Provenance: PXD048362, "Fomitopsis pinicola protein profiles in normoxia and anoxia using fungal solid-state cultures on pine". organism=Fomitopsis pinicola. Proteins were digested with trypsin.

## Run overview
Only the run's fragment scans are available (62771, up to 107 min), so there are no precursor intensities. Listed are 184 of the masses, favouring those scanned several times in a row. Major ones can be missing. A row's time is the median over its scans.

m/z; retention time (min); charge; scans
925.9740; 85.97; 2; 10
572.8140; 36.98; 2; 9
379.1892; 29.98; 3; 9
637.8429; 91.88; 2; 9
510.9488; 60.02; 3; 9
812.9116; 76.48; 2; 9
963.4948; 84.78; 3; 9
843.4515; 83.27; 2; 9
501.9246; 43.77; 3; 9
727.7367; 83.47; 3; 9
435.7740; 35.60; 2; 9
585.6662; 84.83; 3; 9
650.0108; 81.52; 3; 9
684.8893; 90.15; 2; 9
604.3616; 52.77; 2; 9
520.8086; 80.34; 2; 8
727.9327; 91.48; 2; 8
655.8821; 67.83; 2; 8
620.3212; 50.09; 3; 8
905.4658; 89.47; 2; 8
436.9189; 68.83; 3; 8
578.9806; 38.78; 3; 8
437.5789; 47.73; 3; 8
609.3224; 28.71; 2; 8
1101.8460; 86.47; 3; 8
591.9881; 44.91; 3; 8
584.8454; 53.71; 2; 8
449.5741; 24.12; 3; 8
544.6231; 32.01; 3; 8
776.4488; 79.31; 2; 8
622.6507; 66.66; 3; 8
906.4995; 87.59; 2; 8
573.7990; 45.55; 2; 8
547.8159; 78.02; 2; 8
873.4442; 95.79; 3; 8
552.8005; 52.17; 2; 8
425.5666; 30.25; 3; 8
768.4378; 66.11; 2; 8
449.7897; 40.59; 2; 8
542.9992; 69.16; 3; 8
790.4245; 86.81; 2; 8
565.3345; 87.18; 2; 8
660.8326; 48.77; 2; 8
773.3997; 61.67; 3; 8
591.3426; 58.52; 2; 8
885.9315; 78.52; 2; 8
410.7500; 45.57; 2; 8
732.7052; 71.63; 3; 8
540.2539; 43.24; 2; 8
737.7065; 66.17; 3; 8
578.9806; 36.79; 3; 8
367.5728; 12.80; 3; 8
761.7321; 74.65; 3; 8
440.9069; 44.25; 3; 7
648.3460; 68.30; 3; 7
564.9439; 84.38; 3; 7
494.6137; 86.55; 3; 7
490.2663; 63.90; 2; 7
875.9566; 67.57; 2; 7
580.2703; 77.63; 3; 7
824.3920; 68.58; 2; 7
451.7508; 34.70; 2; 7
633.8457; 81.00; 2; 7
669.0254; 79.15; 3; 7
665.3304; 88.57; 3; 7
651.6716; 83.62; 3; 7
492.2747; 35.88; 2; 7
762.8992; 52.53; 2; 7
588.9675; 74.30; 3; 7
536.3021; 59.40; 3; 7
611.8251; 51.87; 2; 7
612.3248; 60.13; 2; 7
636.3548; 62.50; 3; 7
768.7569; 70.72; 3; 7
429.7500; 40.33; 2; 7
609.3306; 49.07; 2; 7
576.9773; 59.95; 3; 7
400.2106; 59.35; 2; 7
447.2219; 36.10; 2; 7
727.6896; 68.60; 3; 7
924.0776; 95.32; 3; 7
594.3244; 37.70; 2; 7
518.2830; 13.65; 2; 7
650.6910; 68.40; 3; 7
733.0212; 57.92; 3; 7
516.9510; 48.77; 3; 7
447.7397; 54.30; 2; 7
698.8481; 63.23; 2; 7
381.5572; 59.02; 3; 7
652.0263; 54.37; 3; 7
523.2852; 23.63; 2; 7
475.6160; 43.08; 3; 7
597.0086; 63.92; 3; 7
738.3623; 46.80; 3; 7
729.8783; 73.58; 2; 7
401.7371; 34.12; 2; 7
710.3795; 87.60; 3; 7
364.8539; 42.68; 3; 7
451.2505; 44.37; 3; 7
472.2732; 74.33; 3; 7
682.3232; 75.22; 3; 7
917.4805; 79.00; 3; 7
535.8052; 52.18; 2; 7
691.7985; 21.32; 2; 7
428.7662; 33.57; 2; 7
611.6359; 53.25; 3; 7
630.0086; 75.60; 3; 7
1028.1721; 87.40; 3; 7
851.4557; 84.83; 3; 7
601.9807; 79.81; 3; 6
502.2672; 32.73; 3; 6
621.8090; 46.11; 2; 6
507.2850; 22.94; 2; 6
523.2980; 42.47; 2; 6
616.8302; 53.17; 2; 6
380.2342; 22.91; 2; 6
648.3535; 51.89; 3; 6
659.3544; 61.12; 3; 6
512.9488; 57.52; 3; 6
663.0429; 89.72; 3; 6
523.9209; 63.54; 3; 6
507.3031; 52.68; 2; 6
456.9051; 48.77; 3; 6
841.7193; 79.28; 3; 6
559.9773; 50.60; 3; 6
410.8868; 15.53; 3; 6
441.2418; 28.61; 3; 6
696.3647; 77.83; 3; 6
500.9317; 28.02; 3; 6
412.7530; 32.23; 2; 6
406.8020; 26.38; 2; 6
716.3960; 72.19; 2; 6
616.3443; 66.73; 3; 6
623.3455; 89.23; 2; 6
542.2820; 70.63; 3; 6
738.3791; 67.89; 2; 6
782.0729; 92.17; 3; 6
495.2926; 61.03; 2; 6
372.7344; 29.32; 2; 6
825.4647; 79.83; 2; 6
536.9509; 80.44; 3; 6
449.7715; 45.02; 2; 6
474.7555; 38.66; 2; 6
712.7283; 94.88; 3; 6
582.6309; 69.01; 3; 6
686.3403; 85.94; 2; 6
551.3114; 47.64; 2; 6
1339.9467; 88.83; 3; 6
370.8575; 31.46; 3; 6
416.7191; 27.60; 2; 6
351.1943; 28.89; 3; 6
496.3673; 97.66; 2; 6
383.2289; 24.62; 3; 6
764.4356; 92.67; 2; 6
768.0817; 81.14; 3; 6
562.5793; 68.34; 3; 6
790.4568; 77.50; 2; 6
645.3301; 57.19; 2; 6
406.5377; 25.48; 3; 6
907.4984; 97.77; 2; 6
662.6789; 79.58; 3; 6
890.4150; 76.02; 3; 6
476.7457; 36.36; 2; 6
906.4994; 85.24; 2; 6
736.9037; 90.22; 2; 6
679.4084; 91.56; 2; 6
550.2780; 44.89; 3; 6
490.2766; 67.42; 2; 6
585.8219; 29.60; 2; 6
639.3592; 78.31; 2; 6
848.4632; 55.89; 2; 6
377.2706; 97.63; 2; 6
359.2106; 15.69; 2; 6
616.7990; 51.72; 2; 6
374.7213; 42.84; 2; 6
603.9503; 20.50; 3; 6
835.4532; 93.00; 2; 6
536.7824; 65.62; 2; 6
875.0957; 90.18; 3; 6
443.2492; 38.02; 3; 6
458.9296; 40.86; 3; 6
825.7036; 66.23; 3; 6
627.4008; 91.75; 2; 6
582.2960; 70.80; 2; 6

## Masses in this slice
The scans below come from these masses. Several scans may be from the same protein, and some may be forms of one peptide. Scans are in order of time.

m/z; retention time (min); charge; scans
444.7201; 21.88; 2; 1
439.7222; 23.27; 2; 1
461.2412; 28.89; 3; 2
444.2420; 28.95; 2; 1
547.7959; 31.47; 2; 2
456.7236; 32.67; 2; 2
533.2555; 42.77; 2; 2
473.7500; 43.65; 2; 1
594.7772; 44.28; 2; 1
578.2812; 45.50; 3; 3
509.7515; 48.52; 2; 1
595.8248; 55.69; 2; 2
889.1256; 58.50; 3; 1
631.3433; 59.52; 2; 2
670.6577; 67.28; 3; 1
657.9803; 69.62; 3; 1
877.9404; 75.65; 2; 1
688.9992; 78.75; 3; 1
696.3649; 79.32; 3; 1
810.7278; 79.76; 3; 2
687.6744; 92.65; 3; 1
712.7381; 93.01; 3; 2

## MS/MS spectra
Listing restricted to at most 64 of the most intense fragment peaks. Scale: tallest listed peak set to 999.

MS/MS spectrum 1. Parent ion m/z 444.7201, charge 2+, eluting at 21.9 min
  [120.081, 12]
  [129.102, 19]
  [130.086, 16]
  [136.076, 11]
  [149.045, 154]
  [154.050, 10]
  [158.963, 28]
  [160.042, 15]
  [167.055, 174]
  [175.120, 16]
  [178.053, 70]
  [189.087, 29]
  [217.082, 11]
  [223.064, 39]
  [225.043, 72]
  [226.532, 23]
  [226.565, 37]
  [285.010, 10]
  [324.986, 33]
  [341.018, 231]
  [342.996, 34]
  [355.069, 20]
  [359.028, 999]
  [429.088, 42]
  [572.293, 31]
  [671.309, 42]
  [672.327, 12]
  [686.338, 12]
Sequences that fit: {"TTNPWNR": "90%"}
From: amidase (FOMPIDRAFT_1133016, S8DR45, Fomitopsis schrenkii)
Fragment assignments:
  [120.081, 12] (unknown)
  [129.102, 19] (unknown)
  [130.086, 16] (unknown)
  [136.076, 11] (unknown)
  [149.045, 154] (unknown)
  [154.050, 10] (unknown)
  [158.963, 28] (unknown)
  [160.042, 15] (unknown)
  [167.055, 174] (unknown)
  [175.120, 16] (y(1))
  [178.053, 70] (unknown)
  [189.087, 29] (unknown)
  [217.082, 11] (unknown)
  [223.064, 39] (unknown)
  [225.043, 72] (unknown)
  [226.532, 23] (unknown)
  [226.565, 37] (unknown)
  [285.010, 10] (unknown)
  [324.986, 33] (unknown)
  [341.018, 231] (unknown)
  [342.996, 34] (unknown)
  [355.069, 20] (unknown)
  [359.028, 999] (unknown)
  [429.088, 42] (unknown)
  [572.293, 31] (y(4))
  [671.309, 42] (unknown)
  [672.327, 12] (unknown)
  [686.338, 12] (y(5))

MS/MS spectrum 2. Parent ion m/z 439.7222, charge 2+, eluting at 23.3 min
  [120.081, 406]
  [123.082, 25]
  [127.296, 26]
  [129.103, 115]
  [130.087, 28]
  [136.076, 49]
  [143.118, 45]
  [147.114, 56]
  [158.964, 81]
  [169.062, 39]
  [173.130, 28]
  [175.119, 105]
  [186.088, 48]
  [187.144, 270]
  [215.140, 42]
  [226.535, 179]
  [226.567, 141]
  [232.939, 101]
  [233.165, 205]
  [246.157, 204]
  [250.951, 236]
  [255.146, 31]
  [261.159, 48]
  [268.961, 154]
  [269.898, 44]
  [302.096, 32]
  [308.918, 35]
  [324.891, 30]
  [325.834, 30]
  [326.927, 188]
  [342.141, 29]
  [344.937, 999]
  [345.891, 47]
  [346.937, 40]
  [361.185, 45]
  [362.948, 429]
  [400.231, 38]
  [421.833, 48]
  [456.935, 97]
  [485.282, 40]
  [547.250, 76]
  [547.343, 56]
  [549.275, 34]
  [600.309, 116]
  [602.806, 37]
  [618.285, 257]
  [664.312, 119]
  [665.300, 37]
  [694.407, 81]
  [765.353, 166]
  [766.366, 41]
Sequences that fit: {"IFAADDAR": "99%"}
From: amidase (FOMPIDRAFT_1133016, S8DR45, Fomitopsis schrenkii)
Fragment assignments:
  [120.081, 406] (Imm-F)
  [123.082, 25] (unknown)
  [127.296, 26] (unknown)
  [129.103, 115] (unknown)
  [130.087, 28] (unknown)
  [136.076, 49] (unknown)
  [143.118, 45] (unknown)
  [147.114, 56] (unknown)
  [158.964, 81] (unknown)
  [169.062, 39] (unknown)
  [173.130, 28] (unknown)
  [175.119, 105] (y(1))
  [186.088, 48] (unknown)
  [187.144, 270] (unknown)
  [215.140, 42] (unknown)
  [226.535, 179] (unknown)
  [226.567, 141] (unknown)
  [232.939, 101] (unknown)
  [233.165, 205] (a(2))
  [246.157, 204] (y(2))
  [250.951, 236] (unknown)
  [255.146, 31] (unknown)
  [261.159, 48] (b(2))
  [268.961, 154] (unknown)
  [269.898, 44] (unknown)
  [302.096, 32] (int(ADD))
  [308.918, 35] (unknown)
  [324.891, 30] (unknown)
  [325.834, 30] (unknown)
  [326.927, 188] (unknown)
  [342.141, 29] (unknown)
  [344.937, 999] (unknown)
  [345.891, 47] (unknown)
  [346.937, 40] (unknown)
  [361.185, 45] (y(3))
  [362.948, 429] (unknown)
  [400.231, 38] (unknown)
  [421.833, 48] (unknown)
  [456.935, 97] (unknown)
  [485.282, 40] (unknown)
  [547.250, 76] (y(5))
  [547.343, 56] (unknown)
  [549.275, 34] (unknown)
  [600.309, 116] (unknown)
  [602.806, 37] (unknown)
  [618.285, 257] (y(6))
  [664.312, 119] (unknown)
  [665.300, 37] (unknown)
  [694.407, 81] (unknown)
  [765.353, 166] (y(7))
  [766.366, 41] (unknown)

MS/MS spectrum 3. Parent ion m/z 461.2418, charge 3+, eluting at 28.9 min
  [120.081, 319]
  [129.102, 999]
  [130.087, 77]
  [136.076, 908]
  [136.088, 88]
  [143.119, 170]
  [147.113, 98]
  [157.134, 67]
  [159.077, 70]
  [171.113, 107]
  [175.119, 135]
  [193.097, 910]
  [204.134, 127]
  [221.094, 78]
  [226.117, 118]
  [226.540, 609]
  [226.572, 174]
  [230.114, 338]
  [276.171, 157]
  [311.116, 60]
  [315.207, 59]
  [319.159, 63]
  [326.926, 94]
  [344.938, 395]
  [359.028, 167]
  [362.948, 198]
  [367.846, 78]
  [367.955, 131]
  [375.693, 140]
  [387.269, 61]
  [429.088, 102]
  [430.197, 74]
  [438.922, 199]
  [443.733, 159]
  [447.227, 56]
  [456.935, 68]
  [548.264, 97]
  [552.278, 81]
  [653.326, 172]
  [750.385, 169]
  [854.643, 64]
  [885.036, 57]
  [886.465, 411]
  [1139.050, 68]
Sequences that fit: {"GYFKPQLTQDGK": "99%"}
From: valine--tRNA ligase (FOMPIDRAFT_1153714, S8DM94, Fomitopsis schrenkii)
Fragment assignments:
  [120.081, 319] (Imm-F)
  [129.102, 999] (y(1)-H2O)
  [130.087, 77] (y(1)-NH3)
  [136.076, 908] (Imm-Y)
  [136.088, 88] (unknown)
  [143.119, 170] (unknown)
  [147.113, 98] (y(1))
  [157.134, 67] (unknown)
  [159.077, 70] (unknown)
  [171.113, 107] (unknown)
  [175.119, 135] (unknown)
  [193.097, 910] (a(2))
  [204.134, 127] (y(2))
  [221.094, 78] (b(2))
  [226.117, 118] (unknown)
  [226.540, 609] (unknown)
  [226.572, 174] (unknown)
  [230.114, 338] (unknown)
  [276.171, 157] (unknown)
  [311.116, 60] (unknown)
  [315.207, 59] (unknown)
  [319.159, 63] (y(3))
  [326.926, 94] (unknown)
  [344.938, 395] (unknown)
  [359.028, 167] (unknown)
  [362.948, 198] (unknown)
  [367.846, 78] (unknown)
  [367.955, 131] (unknown)
  [375.693, 140] (unknown)
  [387.269, 61] (unknown)
  [429.088, 102] (unknown)
  [430.197, 74] (y(4)-NH3)
  [438.922, 199] (unknown)
  [443.733, 159] (y(8)^2)
  [447.227, 56] (y(4))
  [456.935, 68] (unknown)
  [548.264, 97] (y(5))
  [552.278, 81] (unknown)
  [653.326, 172] (unknown)
  [750.385, 169] (unknown)
  [854.643, 64] (unknown)
  [885.036, 57] (unknown)
  [886.465, 411] (y(8))
  [1139.050, 68] (unknown)

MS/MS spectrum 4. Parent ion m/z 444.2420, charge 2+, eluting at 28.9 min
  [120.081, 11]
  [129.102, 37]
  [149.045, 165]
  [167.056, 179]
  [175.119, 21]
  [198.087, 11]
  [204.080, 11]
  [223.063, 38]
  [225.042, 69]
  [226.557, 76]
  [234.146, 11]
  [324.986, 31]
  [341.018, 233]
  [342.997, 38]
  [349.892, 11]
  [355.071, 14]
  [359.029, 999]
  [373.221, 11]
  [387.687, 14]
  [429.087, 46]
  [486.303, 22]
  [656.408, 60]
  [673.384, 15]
Sequences that fit: {"AC[Carbamidomethyl]GLLTPR": "90%"}
From: amidase (FOMPIDRAFT_1133016, S8DR45, Fomitopsis schrenkii)
Fragment assignments:
  [120.081, 11] (unknown)
  [129.102, 37] (unknown)
  [149.045, 165] (unknown)
  [167.056, 179] (unknown)
  [175.119, 21] (y(1))
  [198.087, 11] (unknown)
  [204.080, 11] (a(2))
  [223.063, 38] (unknown)
  [225.042, 69] (unknown)
  [226.557, 76] (unknown)
  [234.146, 11] (unknown)
  [324.986, 31] (unknown)
  [341.018, 233] (unknown)
  [342.997, 38] (unknown)
  [349.892, 11] (unknown)
  [355.071, 14] (unknown)
  [359.029, 999] (unknown)
  [373.221, 11] (y(3))
  [387.687, 14] (unknown)
  [429.087, 46] (unknown)
  [486.303, 22] (y(4))
  [656.408, 60] (y(6))
  [673.384, 15] (unknown)

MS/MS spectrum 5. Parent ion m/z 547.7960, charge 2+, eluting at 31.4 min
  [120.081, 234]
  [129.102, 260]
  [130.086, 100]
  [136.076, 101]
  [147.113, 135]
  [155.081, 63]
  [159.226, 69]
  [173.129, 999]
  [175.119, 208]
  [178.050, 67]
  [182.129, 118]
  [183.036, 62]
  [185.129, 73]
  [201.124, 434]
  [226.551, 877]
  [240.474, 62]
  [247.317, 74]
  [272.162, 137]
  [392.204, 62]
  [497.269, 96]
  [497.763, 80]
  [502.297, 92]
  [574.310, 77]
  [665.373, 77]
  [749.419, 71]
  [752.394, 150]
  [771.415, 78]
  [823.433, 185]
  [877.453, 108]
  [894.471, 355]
Sequences that fit: {"SLAASYNLQK": "99%"}
From: valine--tRNA ligase (FOMPIDRAFT_1153714, S8DM94, Fomitopsis schrenkii)
Fragment assignments:
  [120.081, 234] (unknown)
  [129.102, 260] (y(1)-H2O)
  [130.086, 100] (y(1)-NH3)
  [136.076, 101] (Imm-Y)
  [147.113, 135] (y(1))
  [155.081, 63] (unknown)
  [159.226, 69] (unknown)
  [173.129, 999] (a(2))
  [175.119, 208] (unknown)
  [178.050, 67] (unknown)
  [182.129, 118] (unknown)
  [183.036, 62] (unknown)
  [185.129, 73] (int(LA))
  [201.124, 434] (b(2))
  [226.551, 877] (unknown)
  [240.474, 62] (unknown)
  [247.317, 74] (unknown)
  [272.162, 137] (b(3))
  [392.204, 62] (unknown)
  [497.269, 96] (unknown)
  [497.763, 80] (unknown)
  [502.297, 92] (y(4))
  [574.310, 77] (unknown)
  [665.373, 77] (unknown)
  [749.419, 71] (unknown)
  [752.394, 150] (y(6))
  [771.415, 78] (unknown)
  [823.433, 185] (y(7))
  [877.453, 108] (y(8)-NH3)
  [894.471, 355] (y(8))

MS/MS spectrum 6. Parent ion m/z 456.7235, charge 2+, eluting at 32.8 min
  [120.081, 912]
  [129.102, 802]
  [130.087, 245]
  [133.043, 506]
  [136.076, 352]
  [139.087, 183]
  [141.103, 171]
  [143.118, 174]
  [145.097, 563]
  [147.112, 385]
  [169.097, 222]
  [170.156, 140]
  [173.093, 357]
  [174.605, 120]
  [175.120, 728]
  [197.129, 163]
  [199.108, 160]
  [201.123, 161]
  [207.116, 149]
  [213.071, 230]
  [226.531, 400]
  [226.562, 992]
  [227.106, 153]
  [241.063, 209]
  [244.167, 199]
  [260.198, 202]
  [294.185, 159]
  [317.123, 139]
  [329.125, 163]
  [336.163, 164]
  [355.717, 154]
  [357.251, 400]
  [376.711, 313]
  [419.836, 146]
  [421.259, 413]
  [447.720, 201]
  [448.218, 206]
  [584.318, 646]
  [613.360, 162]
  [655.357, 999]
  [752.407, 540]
Sequences that fit: {"C[Carbamidomethyl]PAYFVR": "95%"}
From: valine--tRNA ligase (FOMPIDRAFT_1153714, S8DM94, Fomitopsis schrenkii)
Fragment assignments:
  [120.081, 912] (Imm-F)
  [129.102, 802] (unknown)
  [130.087, 245] (unknown)
  [133.043, 506] (a(1))
  [136.076, 352] (Imm-Y)
  [139.087, 183] (unknown)
  [141.103, 171] (int(PA-CO))
  [143.118, 174] (unknown)
  [145.097, 563] (unknown)
  [147.112, 385] (unknown)
  [169.097, 222] (int(PA))
  [170.156, 140] (unknown)
  [173.093, 357] (unknown)
  [174.605, 120] (unknown)
  [175.120, 728] (y(1))
  [197.129, 163] (unknown)
  [199.108, 160] (unknown)
  [201.123, 161] (unknown)
  [207.116, 149] (unknown)
  [213.071, 230] (unknown)
  [226.531, 400] (unknown)
  [226.562, 992] (unknown)
  [227.106, 153] (unknown)
  [241.063, 209] (unknown)
  [244.167, 199] (unknown)
  [260.198, 202] (unknown)
  [294.185, 159] (unknown)
  [317.123, 139] (unknown)
  [329.125, 163] (b(3))
  [336.163, 164] (unknown)
  [355.717, 154] (unknown)
  [357.251, 400] (unknown)
  [376.711, 313] (y(6)^2)
  [419.836, 146] (unknown)
  [421.259, 413] (y(3))
  [447.720, 201] (precursor-H2O^2)
  [448.218, 206] (precursor-NH3^2)
  [584.318, 646] (y(4))
  [613.360, 162] (unknown)
  [655.357, 999] (y(5))
  [752.407, 540] (y(6))

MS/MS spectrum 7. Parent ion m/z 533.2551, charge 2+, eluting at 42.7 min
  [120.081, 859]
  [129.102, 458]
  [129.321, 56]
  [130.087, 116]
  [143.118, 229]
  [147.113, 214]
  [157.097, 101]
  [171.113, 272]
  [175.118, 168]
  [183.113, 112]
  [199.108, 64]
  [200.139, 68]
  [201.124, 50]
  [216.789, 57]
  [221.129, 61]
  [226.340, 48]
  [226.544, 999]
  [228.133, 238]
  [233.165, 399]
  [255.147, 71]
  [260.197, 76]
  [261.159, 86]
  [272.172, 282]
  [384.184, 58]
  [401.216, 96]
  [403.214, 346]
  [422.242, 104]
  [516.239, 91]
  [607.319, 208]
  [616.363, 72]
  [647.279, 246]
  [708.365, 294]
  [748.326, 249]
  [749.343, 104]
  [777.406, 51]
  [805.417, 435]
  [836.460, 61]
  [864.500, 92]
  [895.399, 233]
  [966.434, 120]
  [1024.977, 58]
Sequences that fit: {"VAFTMDEPR": "99%"}
From: valine--tRNA ligase (FOMPIDRAFT_1153714, S8DM94, Fomitopsis schrenkii)
Fragment assignments:
  [120.081, 859] (Imm-F)
  [129.102, 458] (unknown)
  [129.321, 56] (unknown)
  [130.087, 116] (unknown)
  [143.118, 229] (a(2))
  [147.113, 214] (unknown)
  [157.097, 101] (unknown)
  [171.113, 272] (b(2))
  [175.118, 168] (y(1))
  [183.113, 112] (unknown)
  [199.108, 64] (unknown)
  [200.139, 68] (unknown)
  [201.124, 50] (unknown)
  [216.789, 57] (unknown)
  [221.129, 61] (unknown)
  [226.340, 48] (unknown)
  [226.544, 999] (unknown)
  [228.133, 238] (unknown)
  [233.165, 399] (unknown)
  [255.147, 71] (y(2)-NH3)
  [260.197, 76] (unknown)
  [261.159, 86] (unknown)
  [272.172, 282] (y(2))
  [384.184, 58] (y(3)-NH3)
  [401.216, 96] (y(3))
  [403.214, 346] (unknown)
  [422.242, 104] (unknown)
  [516.239, 91] (y(4))
  [607.319, 208] (unknown)
  [616.363, 72] (unknown)
  [647.279, 246] (y(5))
  [708.365, 294] (unknown)
  [748.326, 249] (y(6))
  [749.343, 104] (unknown)
  [777.406, 51] (unknown)
  [805.417, 435] (unknown)
  [836.460, 61] (unknown)
  [864.500, 92] (unknown)
  [895.399, 233] (y(7))
  [966.434, 120] (y(8))
  [1024.977, 58] (unknown)

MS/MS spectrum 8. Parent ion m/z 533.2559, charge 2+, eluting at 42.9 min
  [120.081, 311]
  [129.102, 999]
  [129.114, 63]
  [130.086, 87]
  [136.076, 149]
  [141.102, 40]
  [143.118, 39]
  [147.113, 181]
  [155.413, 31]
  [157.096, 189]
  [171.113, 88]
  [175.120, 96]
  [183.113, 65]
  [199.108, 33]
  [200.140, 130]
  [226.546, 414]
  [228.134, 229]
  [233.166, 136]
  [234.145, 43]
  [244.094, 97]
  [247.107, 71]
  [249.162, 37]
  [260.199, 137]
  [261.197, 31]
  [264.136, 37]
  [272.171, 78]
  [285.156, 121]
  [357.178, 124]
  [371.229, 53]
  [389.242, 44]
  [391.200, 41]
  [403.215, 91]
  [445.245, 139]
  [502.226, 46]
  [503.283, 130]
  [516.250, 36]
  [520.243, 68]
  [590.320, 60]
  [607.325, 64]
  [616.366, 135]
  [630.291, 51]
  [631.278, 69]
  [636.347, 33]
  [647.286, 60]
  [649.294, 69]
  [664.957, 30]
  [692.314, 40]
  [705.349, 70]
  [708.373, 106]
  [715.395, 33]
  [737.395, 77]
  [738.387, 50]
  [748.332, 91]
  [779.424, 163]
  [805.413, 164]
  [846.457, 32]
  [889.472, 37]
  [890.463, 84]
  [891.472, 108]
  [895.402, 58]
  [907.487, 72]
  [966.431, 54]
The same precursor as scan 7 and at about the same time. Recurring here: that scan's b(2), y(1), y(2), y(4), y(5), y(6), y(7) and y(8).
Sequences that fit: {"VAFTMDEPR": "90%"}
From: valine--tRNA ligase (FOMPIDRAFT_1153714, S8DM94, Fomitopsis schrenkii)
Fragment assignments:
  [120.081, 311] (Imm-F)
  [129.102, 999] (unknown)
  [129.114, 63] (Imm-R)
  [130.086, 87] (unknown)
  [136.076, 149] (unknown)
  [141.102, 40] (unknown)
  [143.118, 39] (a(2))
  [147.113, 181] (unknown)
  [155.413, 31] (unknown)
  [157.096, 189] (unknown)
  [171.113, 88] (b(2))
  [175.120, 96] (y(1))
  [183.113, 65] (unknown)
  [199.108, 33] (unknown)
  [200.140, 130] (unknown)
  [226.546, 414] (unknown)
  [228.134, 229] (unknown)
  [233.166, 136] (unknown)
  [234.145, 43] (unknown)
  [244.094, 97] (unknown)
  [247.107, 71] (unknown)
  [249.162, 37] (unknown)
  [260.199, 137] (unknown)
  [261.197, 31] (unknown)
  [264.136, 37] (unknown)
  [272.171, 78] (y(2))
  [285.156, 121] (unknown)
  [357.178, 124] (unknown)
  [371.229, 53] (unknown)
  [389.242, 44] (unknown)
  [391.200, 41] (unknown)
  [403.215, 91] (unknown)
  [445.245, 139] (unknown)
  [502.226, 46] (unknown)
  [503.283, 130] (unknown)
  [516.250, 36] (y(4))
  [520.243, 68] (unknown)
  [590.320, 60] (unknown)
  [607.325, 64] (unknown)
  [616.366, 135] (unknown)
  [630.291, 51] (unknown)
  [631.278, 69] (unknown)
  [636.347, 33] (unknown)
  [647.286, 60] (y(5))
  [649.294, 69] (unknown)
  [664.957, 30] (unknown)
  [692.314, 40] (unknown)
  [705.349, 70] (unknown)
  [708.373, 106] (unknown)
  [715.395, 33] (unknown)
  [737.395, 77] (unknown)
  [738.387, 50] (unknown)
  [748.332, 91] (y(6))
  [779.424, 163] (unknown)
  [805.413, 164] (unknown)
  [846.457, 32] (unknown)
  [889.472, 37] (unknown)
  [890.463, 84] (unknown)
  [891.472, 108] (unknown)
  [895.402, 58] (y(7))
  [907.487, 72] (unknown)
  [966.431, 54] (y(8))
Probably mixed in: GVQYLNEIK, charge 2, m/z 532.29; its peaks: y(1) 147.113, b(2) 157.096, y(2) 260.199, b(3) 285.156, y(3) 389.242, y(4) 503.283, y(5) 616.366, y(7) 907.487

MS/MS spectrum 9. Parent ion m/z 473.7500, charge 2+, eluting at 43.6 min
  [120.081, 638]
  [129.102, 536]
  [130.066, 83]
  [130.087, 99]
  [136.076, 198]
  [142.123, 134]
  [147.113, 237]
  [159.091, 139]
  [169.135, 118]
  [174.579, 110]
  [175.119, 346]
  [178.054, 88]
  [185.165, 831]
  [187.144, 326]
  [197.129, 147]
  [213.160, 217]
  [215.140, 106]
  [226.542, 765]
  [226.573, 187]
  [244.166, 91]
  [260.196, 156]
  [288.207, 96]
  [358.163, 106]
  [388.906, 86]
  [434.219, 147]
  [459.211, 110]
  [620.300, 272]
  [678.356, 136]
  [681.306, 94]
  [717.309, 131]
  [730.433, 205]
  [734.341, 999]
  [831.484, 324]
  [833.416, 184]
Sequences that fit: {"LVNWC[Carbamidomethyl]VR": "98%"}
From: valine--tRNA ligase (FOMPIDRAFT_1153714, S8DM94, Fomitopsis schrenkii)
Fragment assignments:
  [120.081, 638] (unknown)
  [129.102, 536] (unknown)
  [130.066, 83] (unknown)
  [130.087, 99] (unknown)
  [136.076, 198] (unknown)
  [142.123, 134] (unknown)
  [147.113, 237] (unknown)
  [159.091, 139] (Imm-W)
  [169.135, 118] (unknown)
  [174.579, 110] (unknown)
  [175.119, 346] (y(1))
  [178.054, 88] (unknown)
  [185.165, 831] (a(2))
  [187.144, 326] (unknown)
  [197.129, 147] (unknown)
  [213.160, 217] (b(2))
  [215.140, 106] (unknown)
  [226.542, 765] (unknown)
  [226.573, 187] (unknown)
  [244.166, 91] (unknown)
  [260.196, 156] (unknown)
  [288.207, 96] (unknown)
  [358.163, 106] (unknown)
  [388.906, 86] (unknown)
  [434.219, 147] (y(3))
  [459.211, 110] (unknown)
  [620.300, 272] (y(4))
  [678.356, 136] (unknown)
  [681.306, 94] (unknown)
  [717.309, 131] (y(5)-NH3)
  [730.433, 205] (unknown)
  [734.341, 999] (y(5))
  [831.484, 324] (unknown)
  [833.416, 184] (y(6))

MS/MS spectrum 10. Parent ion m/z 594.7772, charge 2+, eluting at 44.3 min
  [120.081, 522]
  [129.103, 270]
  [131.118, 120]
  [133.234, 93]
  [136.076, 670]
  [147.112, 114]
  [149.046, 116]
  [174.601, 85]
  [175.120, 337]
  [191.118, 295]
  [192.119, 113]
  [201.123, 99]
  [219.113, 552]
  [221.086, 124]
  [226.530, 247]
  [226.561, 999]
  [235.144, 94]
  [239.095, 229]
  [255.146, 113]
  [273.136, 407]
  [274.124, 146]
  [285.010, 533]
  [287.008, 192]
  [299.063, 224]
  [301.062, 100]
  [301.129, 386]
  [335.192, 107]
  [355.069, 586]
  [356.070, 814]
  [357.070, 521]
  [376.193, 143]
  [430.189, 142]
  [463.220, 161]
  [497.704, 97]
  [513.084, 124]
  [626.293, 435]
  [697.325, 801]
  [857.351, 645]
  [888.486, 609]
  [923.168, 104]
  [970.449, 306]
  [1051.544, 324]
Sequences that fit: {"FALC[Carbamidomethyl]AYSSGGR": "99%"}
From: valine--tRNA ligase (FOMPIDRAFT_1153714, S8DM94, Fomitopsis schrenkii)
Fragment assignments:
  [120.081, 522] (Imm-F)
  [129.103, 270] (unknown)
  [131.118, 120] (unknown)
  [133.234, 93] (unknown)
  [136.076, 670] (Imm-Y)
  [147.112, 114] (unknown)
  [149.046, 116] (unknown)
  [174.601, 85] (unknown)
  [175.120, 337] (y(1))
  [191.118, 295] (a(2))
  [192.119, 113] (unknown)
  [201.123, 99] (unknown)
  [219.113, 552] (b(2))
  [221.086, 124] (unknown)
  [226.530, 247] (unknown)
  [226.561, 999] (unknown)
  [235.144, 94] (unknown)
  [239.095, 229] (unknown)
  [255.146, 113] (unknown)
  [273.136, 407] (unknown)
  [274.124, 146] (unknown)
  [285.010, 533] (unknown)
  [287.008, 192] (unknown)
  [299.063, 224] (unknown)
  [301.062, 100] (unknown)
  [301.129, 386] (unknown)
  [335.192, 107] (unknown)
  [355.069, 586] (unknown)
  [356.070, 814] (unknown)
  [357.070, 521] (unknown)
  [376.193, 143] (y(4))
  [430.189, 142] (unknown)
  [463.220, 161] (y(5))
  [497.704, 97] (unknown)
  [513.084, 124] (unknown)
  [626.293, 435] (y(6))
  [697.325, 801] (y(7))
  [857.351, 645] (y(8))
  [888.486, 609] (unknown)
  [923.168, 104] (unknown)
  [970.449, 306] (y(9))
  [1051.544, 324] (unknown)

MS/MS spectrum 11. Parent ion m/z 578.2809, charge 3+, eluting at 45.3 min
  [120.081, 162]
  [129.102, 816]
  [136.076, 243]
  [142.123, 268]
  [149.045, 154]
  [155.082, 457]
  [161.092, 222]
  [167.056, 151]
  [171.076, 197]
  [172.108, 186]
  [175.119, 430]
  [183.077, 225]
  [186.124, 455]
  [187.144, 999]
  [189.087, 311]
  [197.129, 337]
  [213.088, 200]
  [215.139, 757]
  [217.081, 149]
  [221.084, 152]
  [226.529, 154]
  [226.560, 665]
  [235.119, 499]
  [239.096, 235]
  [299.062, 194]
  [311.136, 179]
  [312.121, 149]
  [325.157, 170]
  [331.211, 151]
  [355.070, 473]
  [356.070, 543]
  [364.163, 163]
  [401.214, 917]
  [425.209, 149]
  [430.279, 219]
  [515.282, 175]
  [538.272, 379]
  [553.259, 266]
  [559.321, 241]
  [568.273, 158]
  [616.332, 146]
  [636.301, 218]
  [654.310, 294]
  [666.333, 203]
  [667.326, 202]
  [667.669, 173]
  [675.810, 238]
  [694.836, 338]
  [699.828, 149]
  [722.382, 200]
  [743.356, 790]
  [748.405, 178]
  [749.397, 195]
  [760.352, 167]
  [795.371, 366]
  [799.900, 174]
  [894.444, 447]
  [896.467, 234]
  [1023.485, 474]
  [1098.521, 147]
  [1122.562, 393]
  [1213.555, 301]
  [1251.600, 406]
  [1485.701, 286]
Sequences that fit: {"ITPAHDFNDYEVGVR": "99%"}
From: valine--tRNA ligase (FOMPIDRAFT_1153714, S8DM94, Fomitopsis schrenkii)
Fragment assignments:
  [120.081, 162] (Imm-F)
  [129.102, 816] (unknown)
  [136.076, 243] (Imm-Y)
  [142.123, 268] (unknown)
  [149.045, 154] (unknown)
  [155.082, 457] (unknown)
  [161.092, 222] (unknown)
  [167.056, 151] (unknown)
  [171.076, 197] (unknown)
  [172.108, 186] (unknown)
  [175.119, 430] (y(1))
  [183.077, 225] (unknown)
  [186.124, 455] (unknown)
  [187.144, 999] (a(2))
  [189.087, 311] (unknown)
  [197.129, 337] (b(2)-H2O)
  [213.088, 200] (unknown)
  [215.139, 757] (b(2))
  [217.081, 149] (unknown)
  [221.084, 152] (unknown)
  [226.529, 154] (unknown)
  [226.560, 665] (unknown)
  [235.119, 499] (unknown)
  [239.096, 235] (unknown)
  [299.062, 194] (unknown)
  [311.136, 179] (unknown)
  [312.121, 149] (unknown)
  [325.157, 170] (unknown)
  [331.211, 151] (y(3))
  [355.070, 473] (unknown)
  [356.070, 543] (unknown)
  [364.163, 163] (unknown)
  [401.214, 917] (unknown)
  [425.209, 149] (unknown)
  [430.279, 219] (y(4))
  [515.282, 175] (unknown)
  [538.272, 379] (unknown)
  [553.259, 266] (unknown)
  [559.321, 241] (y(5))
  [568.273, 158] (unknown)
  [616.332, 146] (unknown)
  [636.301, 218] (unknown)
  [654.310, 294] (unknown)
  [666.333, 203] (unknown)
  [667.326, 202] (unknown)
  [667.669, 173] (unknown)
  [675.810, 238] (y(11)^2)
  [694.836, 338] (unknown)
  [699.828, 149] (unknown)
  [722.382, 200] (y(6))
  [743.356, 790] (unknown)
  [748.405, 178] (unknown)
  [749.397, 195] (unknown)
  [760.352, 167] (unknown)
  [795.371, 366] (unknown)
  [799.900, 174] (unknown)
  [894.444, 447] (unknown)
  [896.467, 234] (unknown)
  [1023.485, 474] (unknown)
  [1098.521, 147] (y(9))
  [1122.562, 393] (unknown)
  [1213.555, 301] (y(10))
  [1251.600, 406] (unknown)
  [1485.701, 286] (unknown)

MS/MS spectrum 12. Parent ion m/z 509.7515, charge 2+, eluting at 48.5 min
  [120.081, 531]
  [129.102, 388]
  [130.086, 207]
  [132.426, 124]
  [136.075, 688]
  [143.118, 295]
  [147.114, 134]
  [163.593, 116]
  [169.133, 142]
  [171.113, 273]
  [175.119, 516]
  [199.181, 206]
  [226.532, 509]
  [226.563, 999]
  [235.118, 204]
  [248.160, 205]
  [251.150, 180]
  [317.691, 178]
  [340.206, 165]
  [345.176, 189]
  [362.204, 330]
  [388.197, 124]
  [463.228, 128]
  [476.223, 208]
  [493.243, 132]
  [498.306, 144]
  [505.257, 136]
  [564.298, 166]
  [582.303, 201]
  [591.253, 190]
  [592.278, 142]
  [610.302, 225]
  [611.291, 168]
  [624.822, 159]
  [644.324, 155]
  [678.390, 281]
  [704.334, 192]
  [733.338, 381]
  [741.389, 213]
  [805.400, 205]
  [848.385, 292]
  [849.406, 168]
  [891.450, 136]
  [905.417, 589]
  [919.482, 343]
Sequences that fit: {"LGGSLDWDR": "99%"}
From: valine--tRNA ligase (FOMPIDRAFT_1153714, S8DM94, Fomitopsis schrenkii)
Fragment assignments:
  [120.081, 531] (unknown)
  [129.102, 388] (unknown)
  [130.086, 207] (unknown)
  [132.426, 124] (unknown)
  [136.075, 688] (unknown)
  [143.118, 295] (a(2))
  [147.114, 134] (unknown)
  [163.593, 116] (unknown)
  [169.133, 142] (unknown)
  [171.113, 273] (b(2))
  [175.119, 516] (y(1))
  [199.181, 206] (unknown)
  [226.532, 509] (unknown)
  [226.563, 999] (unknown)
  [235.118, 204] (unknown)
  [248.160, 205] (unknown)
  [251.150, 180] (unknown)
  [317.691, 178] (unknown)
  [340.206, 165] (unknown)
  [345.176, 189] (unknown)
  [362.204, 330] (unknown)
  [388.197, 124] (unknown)
  [463.228, 128] (unknown)
  [476.223, 208] (y(3))
  [493.243, 132] (unknown)
  [498.306, 144] (unknown)
  [505.257, 136] (unknown)
  [564.298, 166] (unknown)
  [582.303, 201] (unknown)
  [591.253, 190] (y(4))
  [592.278, 142] (unknown)
  [610.302, 225] (unknown)
  [611.291, 168] (unknown)
  [624.822, 159] (unknown)
  [644.324, 155] (unknown)
  [678.390, 281] (unknown)
  [704.334, 192] (y(5))
  [733.338, 381] (unknown)
  [741.389, 213] (unknown)
  [805.400, 205] (unknown)
  [848.385, 292] (y(7))
  [849.406, 168] (unknown)
  [891.450, 136] (unknown)
  [905.417, 589] (y(8))
  [919.482, 343] (unknown)

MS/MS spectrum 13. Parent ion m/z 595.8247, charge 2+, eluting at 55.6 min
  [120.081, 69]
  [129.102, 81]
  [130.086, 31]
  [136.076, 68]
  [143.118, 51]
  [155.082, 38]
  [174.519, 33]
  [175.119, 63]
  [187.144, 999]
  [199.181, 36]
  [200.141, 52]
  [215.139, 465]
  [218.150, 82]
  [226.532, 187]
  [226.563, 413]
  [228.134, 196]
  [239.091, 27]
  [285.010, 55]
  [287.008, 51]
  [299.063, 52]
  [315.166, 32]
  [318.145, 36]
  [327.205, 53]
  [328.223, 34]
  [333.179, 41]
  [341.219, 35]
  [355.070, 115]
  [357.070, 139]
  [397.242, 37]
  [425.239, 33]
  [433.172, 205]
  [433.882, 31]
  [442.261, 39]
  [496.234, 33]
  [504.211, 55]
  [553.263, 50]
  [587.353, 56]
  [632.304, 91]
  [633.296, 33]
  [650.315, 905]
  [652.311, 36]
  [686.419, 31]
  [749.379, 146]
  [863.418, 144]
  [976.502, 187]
Sequences that fit: {"TLLNVPGYDAK": "99%"}
From: valine--tRNA ligase (FOMPIDRAFT_1153714, S8DM94, Fomitopsis schrenkii)
Fragment assignments:
  [120.081, 69] (unknown)
  [129.102, 81] (y(1)-H2O)
  [130.086, 31] (y(1)-NH3)
  [136.076, 68] (Imm-Y)
  [143.118, 51] (unknown)
  [155.082, 38] (int(PG))
  [174.519, 33] (unknown)
  [175.119, 63] (unknown)
  [187.144, 999] (a(2))
  [199.181, 36] (unknown)
  [200.141, 52] (y(2)-H2O)
  [215.139, 465] (b(2))
  [218.150, 82] (y(2))
  [226.532, 187] (unknown)
  [226.563, 413] (unknown)
  [228.134, 196] (int(LN))
  [239.091, 27] (unknown)
  [285.010, 55] (unknown)
  [287.008, 51] (unknown)
  [299.063, 52] (unknown)
  [315.166, 32] (y(3)-H2O)
  [318.145, 36] (int(PGY))
  [327.205, 53] (int(LNV))
  [328.223, 34] (b(3))
  [333.179, 41] (y(3))
  [341.219, 35] (int(LLN))
  [355.070, 115] (unknown)
  [357.070, 139] (unknown)
  [397.242, 37] (unknown)
  [425.239, 33] (b(4)-NH3)
  [433.172, 205] (int(PGYD))
  [433.882, 31] (unknown)
  [442.261, 39] (b(4))
  [496.234, 33] (y(4))
  [504.211, 55] (int(PGYDA))
  [553.263, 50] (y(5))
  [587.353, 56] (unknown)
  [632.304, 91] (y(6)-H2O)
  [633.296, 33] (y(6)-NH3)
  [650.315, 905] (y(6))
  [652.311, 36] (unknown)
  [686.419, 31] (unknown)
  [749.379, 146] (y(7))
  [863.418, 144] (y(8))
  [976.502, 187] (y(9))

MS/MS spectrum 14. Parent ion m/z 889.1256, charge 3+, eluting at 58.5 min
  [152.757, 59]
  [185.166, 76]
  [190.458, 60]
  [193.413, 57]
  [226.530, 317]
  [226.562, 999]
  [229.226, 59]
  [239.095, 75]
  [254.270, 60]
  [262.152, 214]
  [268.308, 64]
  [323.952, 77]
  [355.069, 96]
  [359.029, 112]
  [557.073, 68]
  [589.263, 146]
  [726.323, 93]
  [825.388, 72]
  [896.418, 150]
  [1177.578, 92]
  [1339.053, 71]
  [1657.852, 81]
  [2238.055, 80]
Sequences that fit: {"IVVATTRPETMLGDTAIAVHPDDSR": "90%"}
From: valine--tRNA ligase (FOMPIDRAFT_1153714, S8DM94, Fomitopsis schrenkii)
Fragment assignments:
  [152.757, 59] (unknown)
  [185.166, 76] (a(2))
  [190.458, 60] (unknown)
  [193.413, 57] (unknown)
  [226.530, 317] (unknown)
  [226.562, 999] (unknown)
  [229.226, 59] (unknown)
  [239.095, 75] (unknown)
  [254.270, 60] (unknown)
  [262.152, 214] (y(2))
  [268.308, 64] (unknown)
  [323.952, 77] (unknown)
  [355.069, 96] (unknown)
  [359.029, 112] (unknown)
  [557.073, 68] (unknown)
  [589.263, 146] (y(5))
  [726.323, 93] (y(6))
  [825.388, 72] (y(7))
  [896.418, 150] (y(8))
  [1177.578, 92] (y(22)^2)
  [1339.053, 71] (unknown)
  [1657.852, 81] (unknown)
  [2238.055, 80] (unknown)

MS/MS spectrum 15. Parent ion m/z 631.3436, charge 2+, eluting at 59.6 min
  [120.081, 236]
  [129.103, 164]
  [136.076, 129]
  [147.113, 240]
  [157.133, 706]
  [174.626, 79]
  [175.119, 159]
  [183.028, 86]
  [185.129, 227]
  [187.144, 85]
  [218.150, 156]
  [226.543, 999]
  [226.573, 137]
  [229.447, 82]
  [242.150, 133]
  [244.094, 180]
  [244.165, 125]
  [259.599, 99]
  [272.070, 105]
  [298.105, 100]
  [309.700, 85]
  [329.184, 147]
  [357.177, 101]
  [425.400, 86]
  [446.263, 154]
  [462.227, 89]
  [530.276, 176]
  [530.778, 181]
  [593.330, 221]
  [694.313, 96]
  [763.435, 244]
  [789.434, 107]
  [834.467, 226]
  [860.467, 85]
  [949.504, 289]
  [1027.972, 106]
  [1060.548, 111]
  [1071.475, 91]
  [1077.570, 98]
Sequences that fit: {"ALQDAGLFVEAK": "99%"}
From: valine--tRNA ligase (FOMPIDRAFT_1153714, S8DM94, Fomitopsis schrenkii)
Fragment assignments:
  [120.081, 236] (Imm-F)
  [129.103, 164] (y(1)-H2O)
  [136.076, 129] (unknown)
  [147.113, 240] (y(1))
  [157.133, 706] (a(2))
  [174.626, 79] (unknown)
  [175.119, 159] (unknown)
  [183.028, 86] (unknown)
  [185.129, 227] (b(2))
  [187.144, 85] (unknown)
  [218.150, 156] (y(2))
  [226.543, 999] (unknown)
  [226.573, 137] (unknown)
  [229.447, 82] (unknown)
  [242.150, 133] (int(LQ))
  [244.094, 180] (int(QD))
  [244.165, 125] (unknown)
  [259.599, 99] (unknown)
  [272.070, 105] (unknown)
  [298.105, 100] (unknown)
  [309.700, 85] (unknown)
  [329.184, 147] (y(3)-H2O)
  [357.177, 101] (int(LQD))
  [425.400, 86] (unknown)
  [446.263, 154] (y(4))
  [462.227, 89] (unknown)
  [530.276, 176] (y(10)-H2O^2)
  [530.778, 181] (y(10)-H2O^2 M+1)
  [593.330, 221] (y(5))
  [694.313, 96] (unknown)
  [763.435, 244] (y(7))
  [789.434, 107] (unknown)
  [834.467, 226] (y(8))
  [860.467, 85] (unknown)
  [949.504, 289] (y(9))
  [1027.972, 106] (unknown)
  [1060.548, 111] (unknown)
  [1071.475, 91] (unknown)
  [1077.570, 98] (y(10))

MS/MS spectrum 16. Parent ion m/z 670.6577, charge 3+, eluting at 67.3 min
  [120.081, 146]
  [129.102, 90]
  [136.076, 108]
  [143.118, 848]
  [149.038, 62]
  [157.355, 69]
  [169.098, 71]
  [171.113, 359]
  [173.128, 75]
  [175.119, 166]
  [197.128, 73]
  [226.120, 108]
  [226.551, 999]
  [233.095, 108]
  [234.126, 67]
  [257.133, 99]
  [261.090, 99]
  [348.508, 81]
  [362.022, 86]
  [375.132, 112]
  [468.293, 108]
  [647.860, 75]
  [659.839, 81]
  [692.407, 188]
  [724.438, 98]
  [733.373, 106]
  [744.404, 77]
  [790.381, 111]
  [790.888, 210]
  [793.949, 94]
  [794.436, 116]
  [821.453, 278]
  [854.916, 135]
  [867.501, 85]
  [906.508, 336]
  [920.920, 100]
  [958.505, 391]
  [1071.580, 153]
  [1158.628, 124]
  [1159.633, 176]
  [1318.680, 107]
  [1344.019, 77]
Sequences that fit: {"AVMENFC[Carbamidomethyl]SLHEAGLLYR": "99%"}
From: valine--tRNA ligase (FOMPIDRAFT_1153714, S8DM94, Fomitopsis schrenkii)
Fragment assignments:
  [120.081, 146] (Imm-F)
  [129.102, 90] (unknown)
  [136.076, 108] (Imm-Y)
  [143.118, 848] (a(2))
  [149.038, 62] (unknown)
  [157.355, 69] (unknown)
  [169.098, 71] (unknown)
  [171.113, 359] (b(2))
  [173.128, 75] (unknown)
  [175.119, 166] (y(1))
  [197.128, 73] (unknown)
  [226.120, 108] (unknown)
  [226.551, 999] (unknown)
  [233.095, 108] (int(ME-CO))
  [234.126, 67] (unknown)
  [257.133, 99] (unknown)
  [261.090, 99] (int(ME))
  [348.508, 81] (unknown)
  [362.022, 86] (unknown)
  [375.132, 112] (int(MEN))
  [468.293, 108] (unknown)
  [647.860, 75] (unknown)
  [659.839, 81] (y(11)^2)
  [692.407, 188] (y(6))
  [724.438, 98] (unknown)
  [733.373, 106] (y(12)^2)
  [744.404, 77] (unknown)
  [790.381, 111] (y(13)^2)
  [790.888, 210] (y(13)^2 M+1)
  [793.949, 94] (unknown)
  [794.436, 116] (unknown)
  [821.453, 278] (y(7))
  [854.916, 135] (y(14)^2)
  [867.501, 85] (unknown)
  [906.508, 336] (unknown)
  [920.920, 100] (unknown)
  [958.505, 391] (y(8))
  [1071.580, 153] (y(9))
  [1158.628, 124] (y(10))
  [1159.633, 176] (y(10) M+1)
  [1318.680, 107] (y(11))
  [1344.019, 77] (unknown)

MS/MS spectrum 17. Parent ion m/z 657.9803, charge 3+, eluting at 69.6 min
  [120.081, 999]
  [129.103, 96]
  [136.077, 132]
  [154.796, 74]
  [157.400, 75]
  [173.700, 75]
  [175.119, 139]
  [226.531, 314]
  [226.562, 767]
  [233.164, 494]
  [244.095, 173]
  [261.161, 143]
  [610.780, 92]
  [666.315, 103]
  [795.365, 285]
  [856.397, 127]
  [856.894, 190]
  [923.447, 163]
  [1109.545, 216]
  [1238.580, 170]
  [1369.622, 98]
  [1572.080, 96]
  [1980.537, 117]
Sequences that fit: {"FLENVMEWKEEYQAR": "99%"}
From: valine--tRNA ligase (FOMPIDRAFT_1153714, S8DM94, Fomitopsis schrenkii)
Fragment assignments:
  [120.081, 999] (Imm-F)
  [129.103, 96] (unknown)
  [136.077, 132] (Imm-Y)
  [154.796, 74] (unknown)
  [157.400, 75] (unknown)
  [173.700, 75] (unknown)
  [175.119, 139] (y(1))
  [226.531, 314] (unknown)
  [226.562, 767] (unknown)
  [233.164, 494] (a(2))
  [244.095, 173] (int(EN))
  [261.161, 143] (b(2))
  [610.780, 92] (unknown)
  [666.315, 103] (y(5))
  [795.365, 285] (y(6))
  [856.397, 127] (y(13)^2)
  [856.894, 190] (y(13)^2 M+1)
  [923.447, 163] (unknown)
  [1109.545, 216] (y(8))
  [1238.580, 170] (y(9))
  [1369.622, 98] (y(10))
  [1572.080, 96] (unknown)
  [1980.537, 117] (unknown)

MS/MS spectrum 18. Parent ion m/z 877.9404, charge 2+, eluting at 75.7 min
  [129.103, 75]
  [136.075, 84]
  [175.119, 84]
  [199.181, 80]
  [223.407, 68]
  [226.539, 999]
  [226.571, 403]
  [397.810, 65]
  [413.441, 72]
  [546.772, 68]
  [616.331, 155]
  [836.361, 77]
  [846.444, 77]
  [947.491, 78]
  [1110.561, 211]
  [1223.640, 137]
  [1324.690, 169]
Sequences that fit: {"SSQQTLYTC[Carbamidomethyl]LDLGLR": "90%"}
From: valine--tRNA ligase (FOMPIDRAFT_1153714, S8DM94, Fomitopsis schrenkii)
Fragment assignments:
  [129.103, 75] (unknown)
  [136.075, 84] (Imm-Y)
  [175.119, 84] (y(1))
  [199.181, 80] (unknown)
  [223.407, 68] (unknown)
  [226.539, 999] (unknown)
  [226.571, 403] (unknown)
  [397.810, 65] (unknown)
  [413.441, 72] (unknown)
  [546.772, 68] (y(9)-H2O^2)
  [616.331, 155] (unknown)
  [836.361, 77] (unknown)
  [846.444, 77] (y(7))
  [947.491, 78] (y(8))
  [1110.561, 211] (y(9))
  [1223.640, 137] (y(10))
  [1324.690, 169] (y(11))

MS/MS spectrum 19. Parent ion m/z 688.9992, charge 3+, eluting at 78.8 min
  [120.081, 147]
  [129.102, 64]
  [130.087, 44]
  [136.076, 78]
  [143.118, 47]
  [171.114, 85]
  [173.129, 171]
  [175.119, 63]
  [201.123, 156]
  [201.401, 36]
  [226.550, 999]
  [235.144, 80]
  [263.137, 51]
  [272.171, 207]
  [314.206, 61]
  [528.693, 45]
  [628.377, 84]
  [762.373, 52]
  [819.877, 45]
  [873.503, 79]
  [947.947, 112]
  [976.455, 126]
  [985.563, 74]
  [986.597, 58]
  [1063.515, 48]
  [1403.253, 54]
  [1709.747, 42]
Sequences that fit: {"LGGSLDWDRVAFTMDEPR": "60%"}
From: valine--tRNA ligase (FOMPIDRAFT_1153714, S8DM94, Fomitopsis schrenkii), if the peptide is right
Fragment assignments:
  [120.081, 147] (Imm-F)
  [129.102, 64] (unknown)
  [130.087, 44] (unknown)
  [136.076, 78] (unknown)
  [143.118, 47] (a(2))
  [171.114, 85] (b(2))
  [173.129, 171] (unknown)
  [175.119, 63] (y(1))
  [201.123, 156] (unknown)
  [201.401, 36] (unknown)
  [226.550, 999] (unknown)
  [235.144, 80] (unknown)
  [263.137, 51] (unknown)
  [272.171, 207] (y(2))
  [314.206, 61] (unknown)
  [528.693, 45] (unknown)
  [628.377, 84] (unknown)
  [762.373, 52] (unknown)
  [819.877, 45] (unknown)
  [873.503, 79] (unknown)
  [947.947, 112] (y(16)^2)
  [976.455, 126] (y(17)^2)
  [985.563, 74] (unknown)
  [986.597, 58] (unknown)
  [1063.515, 48] (unknown)
  [1403.253, 54] (unknown)
  [1709.747, 42] (unknown)

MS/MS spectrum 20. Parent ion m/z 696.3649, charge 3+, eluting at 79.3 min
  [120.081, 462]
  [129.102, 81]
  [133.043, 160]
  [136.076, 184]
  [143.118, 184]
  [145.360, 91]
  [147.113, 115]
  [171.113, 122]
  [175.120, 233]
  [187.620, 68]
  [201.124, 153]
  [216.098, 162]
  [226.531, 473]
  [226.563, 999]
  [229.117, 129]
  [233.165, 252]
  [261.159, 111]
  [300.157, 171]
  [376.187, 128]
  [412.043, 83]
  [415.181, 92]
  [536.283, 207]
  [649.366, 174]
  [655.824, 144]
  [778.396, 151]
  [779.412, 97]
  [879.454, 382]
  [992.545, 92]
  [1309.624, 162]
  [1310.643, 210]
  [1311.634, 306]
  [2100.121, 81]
Sequences that fit: {"AVVAHQLTNC[Carbamidomethyl]LTEIFVDR selected as M+1": "90%"}
From: amidase (FOMPIDRAFT_1133016, S8DR45, Fomitopsis schrenkii)
Fragment assignments:
  [120.081, 462] (Imm-F)
  [129.102, 81] (unknown)
  [133.043, 160] (Imm-C(cam))
  [136.076, 184] (unknown)
  [143.118, 184] (a(2))
  [145.360, 91] (unknown)
  [147.113, 115] (unknown)
  [171.113, 122] (b(2))
  [175.120, 233] (y(1))
  [187.620, 68] (unknown)
  [201.124, 153] (unknown)
  [216.098, 162] (unknown)
  [226.531, 473] (unknown)
  [226.563, 999] (unknown)
  [229.117, 129] (unknown)
  [233.165, 252] (unknown)
  [261.159, 111] (unknown)
  [300.157, 171] (unknown)
  [376.187, 128] (unknown)
  [412.043, 83] (unknown)
  [415.181, 92] (unknown)
  [536.283, 207] (y(4))
  [649.366, 174] (y(5))
  [655.824, 144] (unknown)
  [778.396, 151] (y(6))
  [779.412, 97] (unknown)
  [879.454, 382] (y(7))
  [992.545, 92] (y(8))
  [1309.624, 162] (unknown)
  [1310.643, 210] (unknown)
  [1311.634, 306] (unknown)
  [2100.121, 81] (unknown)

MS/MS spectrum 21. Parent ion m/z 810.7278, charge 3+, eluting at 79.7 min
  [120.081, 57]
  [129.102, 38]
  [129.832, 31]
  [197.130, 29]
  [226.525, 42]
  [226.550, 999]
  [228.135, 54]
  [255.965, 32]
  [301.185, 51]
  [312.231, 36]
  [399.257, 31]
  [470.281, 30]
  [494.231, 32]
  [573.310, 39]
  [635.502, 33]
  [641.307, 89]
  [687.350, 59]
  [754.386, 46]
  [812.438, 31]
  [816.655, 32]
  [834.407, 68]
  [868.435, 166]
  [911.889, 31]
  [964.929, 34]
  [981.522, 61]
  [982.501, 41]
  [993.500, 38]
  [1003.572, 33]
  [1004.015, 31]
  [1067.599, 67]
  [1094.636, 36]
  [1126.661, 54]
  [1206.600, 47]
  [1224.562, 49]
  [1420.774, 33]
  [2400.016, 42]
Sequences that fit: {"HNLEFINILNDDGTFNSNAGPK": "90%"}
From: valine--tRNA ligase (FOMPIDRAFT_1153714, S8DM94, Fomitopsis schrenkii)
Fragment assignments:
  [120.081, 57] (Imm-F)
  [129.102, 38] (y(1)-H2O)
  [129.832, 31] (unknown)
  [197.130, 29] (unknown)
  [226.525, 42] (unknown)
  [226.550, 999] (unknown)
  [228.135, 54] (unknown)
  [255.965, 32] (unknown)
  [301.185, 51] (y(3))
  [312.231, 36] (unknown)
  [399.257, 31] (unknown)
  [470.281, 30] (unknown)
  [494.231, 32] (b(4))
  [573.310, 39] (y(6))
  [635.502, 33] (unknown)
  [641.307, 89] (b(5))
  [687.350, 59] (y(7))
  [754.386, 46] (b(6))
  [812.438, 31] (unknown)
  [816.655, 32] (unknown)
  [834.407, 68] (y(8))
  [868.435, 166] (b(7))
  [911.889, 31] (unknown)
  [964.929, 34] (unknown)
  [981.522, 61] (b(8))
  [982.501, 41] (unknown)
  [993.500, 38] (unknown)
  [1003.572, 33] (unknown)
  [1004.015, 31] (unknown)
  [1067.599, 67] (unknown)
  [1094.636, 36] (unknown)
  [1126.661, 54] (unknown)
  [1206.600, 47] (unknown)
  [1224.562, 49] (unknown)
  [1420.774, 33] (unknown)
  [2400.016, 42] (unknown)

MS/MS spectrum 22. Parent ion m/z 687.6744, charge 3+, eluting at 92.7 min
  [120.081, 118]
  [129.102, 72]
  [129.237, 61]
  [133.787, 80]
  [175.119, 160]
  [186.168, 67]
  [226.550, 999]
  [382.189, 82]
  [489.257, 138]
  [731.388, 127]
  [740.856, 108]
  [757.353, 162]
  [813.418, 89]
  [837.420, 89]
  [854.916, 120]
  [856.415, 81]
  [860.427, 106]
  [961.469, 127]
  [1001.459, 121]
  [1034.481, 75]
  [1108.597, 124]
Sequences that fit: {"MLHPFMPFVTEELWQR": "99%"}
From: valine--tRNA ligase (FOMPIDRAFT_1153714, S8DM94, Fomitopsis schrenkii)
Fragment assignments:
  [120.081, 118] (Imm-F)
  [129.102, 72] (unknown)
  [129.237, 61] (unknown)
  [133.787, 80] (unknown)
  [175.119, 160] (y(1))
  [186.168, 67] (unknown)
  [226.550, 999] (unknown)
  [382.189, 82] (b(3))
  [489.257, 138] (y(3))
  [731.388, 127] (y(5))
  [740.856, 108] (unknown)
  [757.353, 162] (b(6))
  [813.418, 89] (unknown)
  [837.420, 89] (unknown)
  [854.916, 120] (unknown)
  [856.415, 81] (unknown)
  [860.427, 106] (y(6))
  [961.469, 127] (y(7))
  [1001.459, 121] (b(8))
  [1034.481, 75] (unknown)
  [1108.597, 124] (unknown)

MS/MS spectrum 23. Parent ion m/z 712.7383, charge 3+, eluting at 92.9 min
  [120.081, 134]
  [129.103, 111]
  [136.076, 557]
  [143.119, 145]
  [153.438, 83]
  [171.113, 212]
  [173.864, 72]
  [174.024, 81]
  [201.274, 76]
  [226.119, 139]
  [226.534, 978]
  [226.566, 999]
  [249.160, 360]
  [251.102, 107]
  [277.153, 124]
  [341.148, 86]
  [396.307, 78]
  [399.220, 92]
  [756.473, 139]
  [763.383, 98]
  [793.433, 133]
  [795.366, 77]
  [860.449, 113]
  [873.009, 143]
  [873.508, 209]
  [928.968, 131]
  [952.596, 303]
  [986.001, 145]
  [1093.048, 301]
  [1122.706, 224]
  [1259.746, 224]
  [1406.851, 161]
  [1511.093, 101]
Sequences that fit: {"LYDPQLFHGLPVGLQLIGR": "90%"}
From: amidase (FOMPIDRAFT_1133016, S8DR45, Fomitopsis schrenkii)
Fragment assignments:
  [120.081, 134] (Imm-F)
  [129.103, 111] (unknown)
  [136.076, 557] (Imm-Y)
  [143.119, 145] (unknown)
  [153.438, 83] (unknown)
  [171.113, 212] (unknown)
  [173.864, 72] (unknown)
  [174.024, 81] (unknown)
  [201.274, 76] (unknown)
  [226.119, 139] (unknown)
  [226.534, 978] (unknown)
  [226.566, 999] (unknown)
  [249.160, 360] (a(2))
  [251.102, 107] (unknown)
  [277.153, 124] (b(2))
  [341.148, 86] (int(DPQ))
  [396.307, 78] (unknown)
  [399.220, 92] (unknown)
  [756.473, 139] (y(7))
  [763.383, 98] (unknown)
  [793.433, 133] (unknown)
  [795.366, 77] (unknown)
  [860.449, 113] (unknown)
  [873.009, 143] (y(16)^2)
  [873.508, 209] (y(16)^2 M+1)
  [928.968, 131] (unknown)
  [952.596, 303] (y(9))
  [986.001, 145] (unknown)
  [1093.048, 301] (unknown)
  [1122.706, 224] (y(11))
  [1259.746, 224] (y(12))
  [1406.851, 161] (y(13))
  [1511.093, 101] (unknown)

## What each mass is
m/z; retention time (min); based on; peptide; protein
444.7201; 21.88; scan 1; TTNPWNR; amidase (S8DR45)
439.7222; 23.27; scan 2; IFAADDAR; amidase (S8DR45)
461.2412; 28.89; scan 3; GYFKPQLTQDGK; valine--tRNA ligase (S8DM94)
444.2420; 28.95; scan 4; AC[Carbamidomethyl]GLLTPR; amidase (S8DR45)
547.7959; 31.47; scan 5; SLAASYNLQK; valine--tRNA ligase (S8DM94)
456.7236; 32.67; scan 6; C[Carbamidomethyl]PAYFVR; valine--tRNA ligase (S8DM94)
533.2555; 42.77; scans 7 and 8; VAFTMDEPR; valine--tRNA ligase (S8DM94)
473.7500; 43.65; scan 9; LVNWC[Carbamidomethyl]VR; valine--tRNA ligase (S8DM94)
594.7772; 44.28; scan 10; FALC[Carbamidomethyl]AYSSGGR; valine--tRNA ligase (S8DM94)
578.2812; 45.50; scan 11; ITPAHDFNDYEVGVR; valine--tRNA ligase (S8DM94)
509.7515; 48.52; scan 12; LGGSLDWDR; valine--tRNA ligase (S8DM94)
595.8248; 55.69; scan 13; TLLNVPGYDAK; valine--tRNA ligase (S8DM94)
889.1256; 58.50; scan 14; IVVATTRPETMLGDTAIAVHPDDSR; valine--tRNA ligase (S8DM94)
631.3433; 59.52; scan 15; ALQDAGLFVEAK; valine--tRNA ligase (S8DM94)
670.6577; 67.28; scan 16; AVMENFC[Carbamidomethyl]SLHEAGLLYR; valine--tRNA ligase (S8DM94)
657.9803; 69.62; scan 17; FLENVMEWKEEYQAR; valine--tRNA ligase (S8DM94)
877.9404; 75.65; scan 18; SSQQTLYTC[Carbamidomethyl]LDLGLR; valine--tRNA ligase (S8DM94)
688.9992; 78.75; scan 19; LGGSLDWDRVAFTMDEPR (uncertain); valine--tRNA ligase (S8DM94), if the peptide is right
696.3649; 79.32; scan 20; AVVAHQLTNC[Carbamidomethyl]LTEIFVDR selected as M+1; amidase (S8DR45)
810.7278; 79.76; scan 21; HNLEFINILNDDGTFNSNAGPK; valine--tRNA ligase (S8DM94)
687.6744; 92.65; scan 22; MLHPFMPFVTEELWQR; valine--tRNA ligase (S8DM94)
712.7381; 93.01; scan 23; LYDPQLFHGLPVGLQLIGR; amidase (S8DR45)

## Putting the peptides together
- Scans 1, 2, 4, 20 and 23: 5 peptides of amidase (FOMPIDRAFT_1133016, S8DR45, Fomitopsis schrenkii). These scans cover residues 45-52, 87-104, 196-202, 375-382 and 527-545 of its 567 residues.
- Scans 3, 5, 6, 7, 8, 9, 10, 11, 12, 13, 14, 15, 16, 17, 18, 21 and 22: 16 peptides of valine--tRNA ligase (FOMPIDRAFT_1153714, S8DM94, Fomitopsis schrenkii). These scans cover residues 22-33, 115-129, 137-154, 157-173, 177-183, 202-212, 234-258, 296-332, 348-359, 436-442, 624-634, 745-775 and 820-829 of its 964 residues. Scan 19 may belong here too.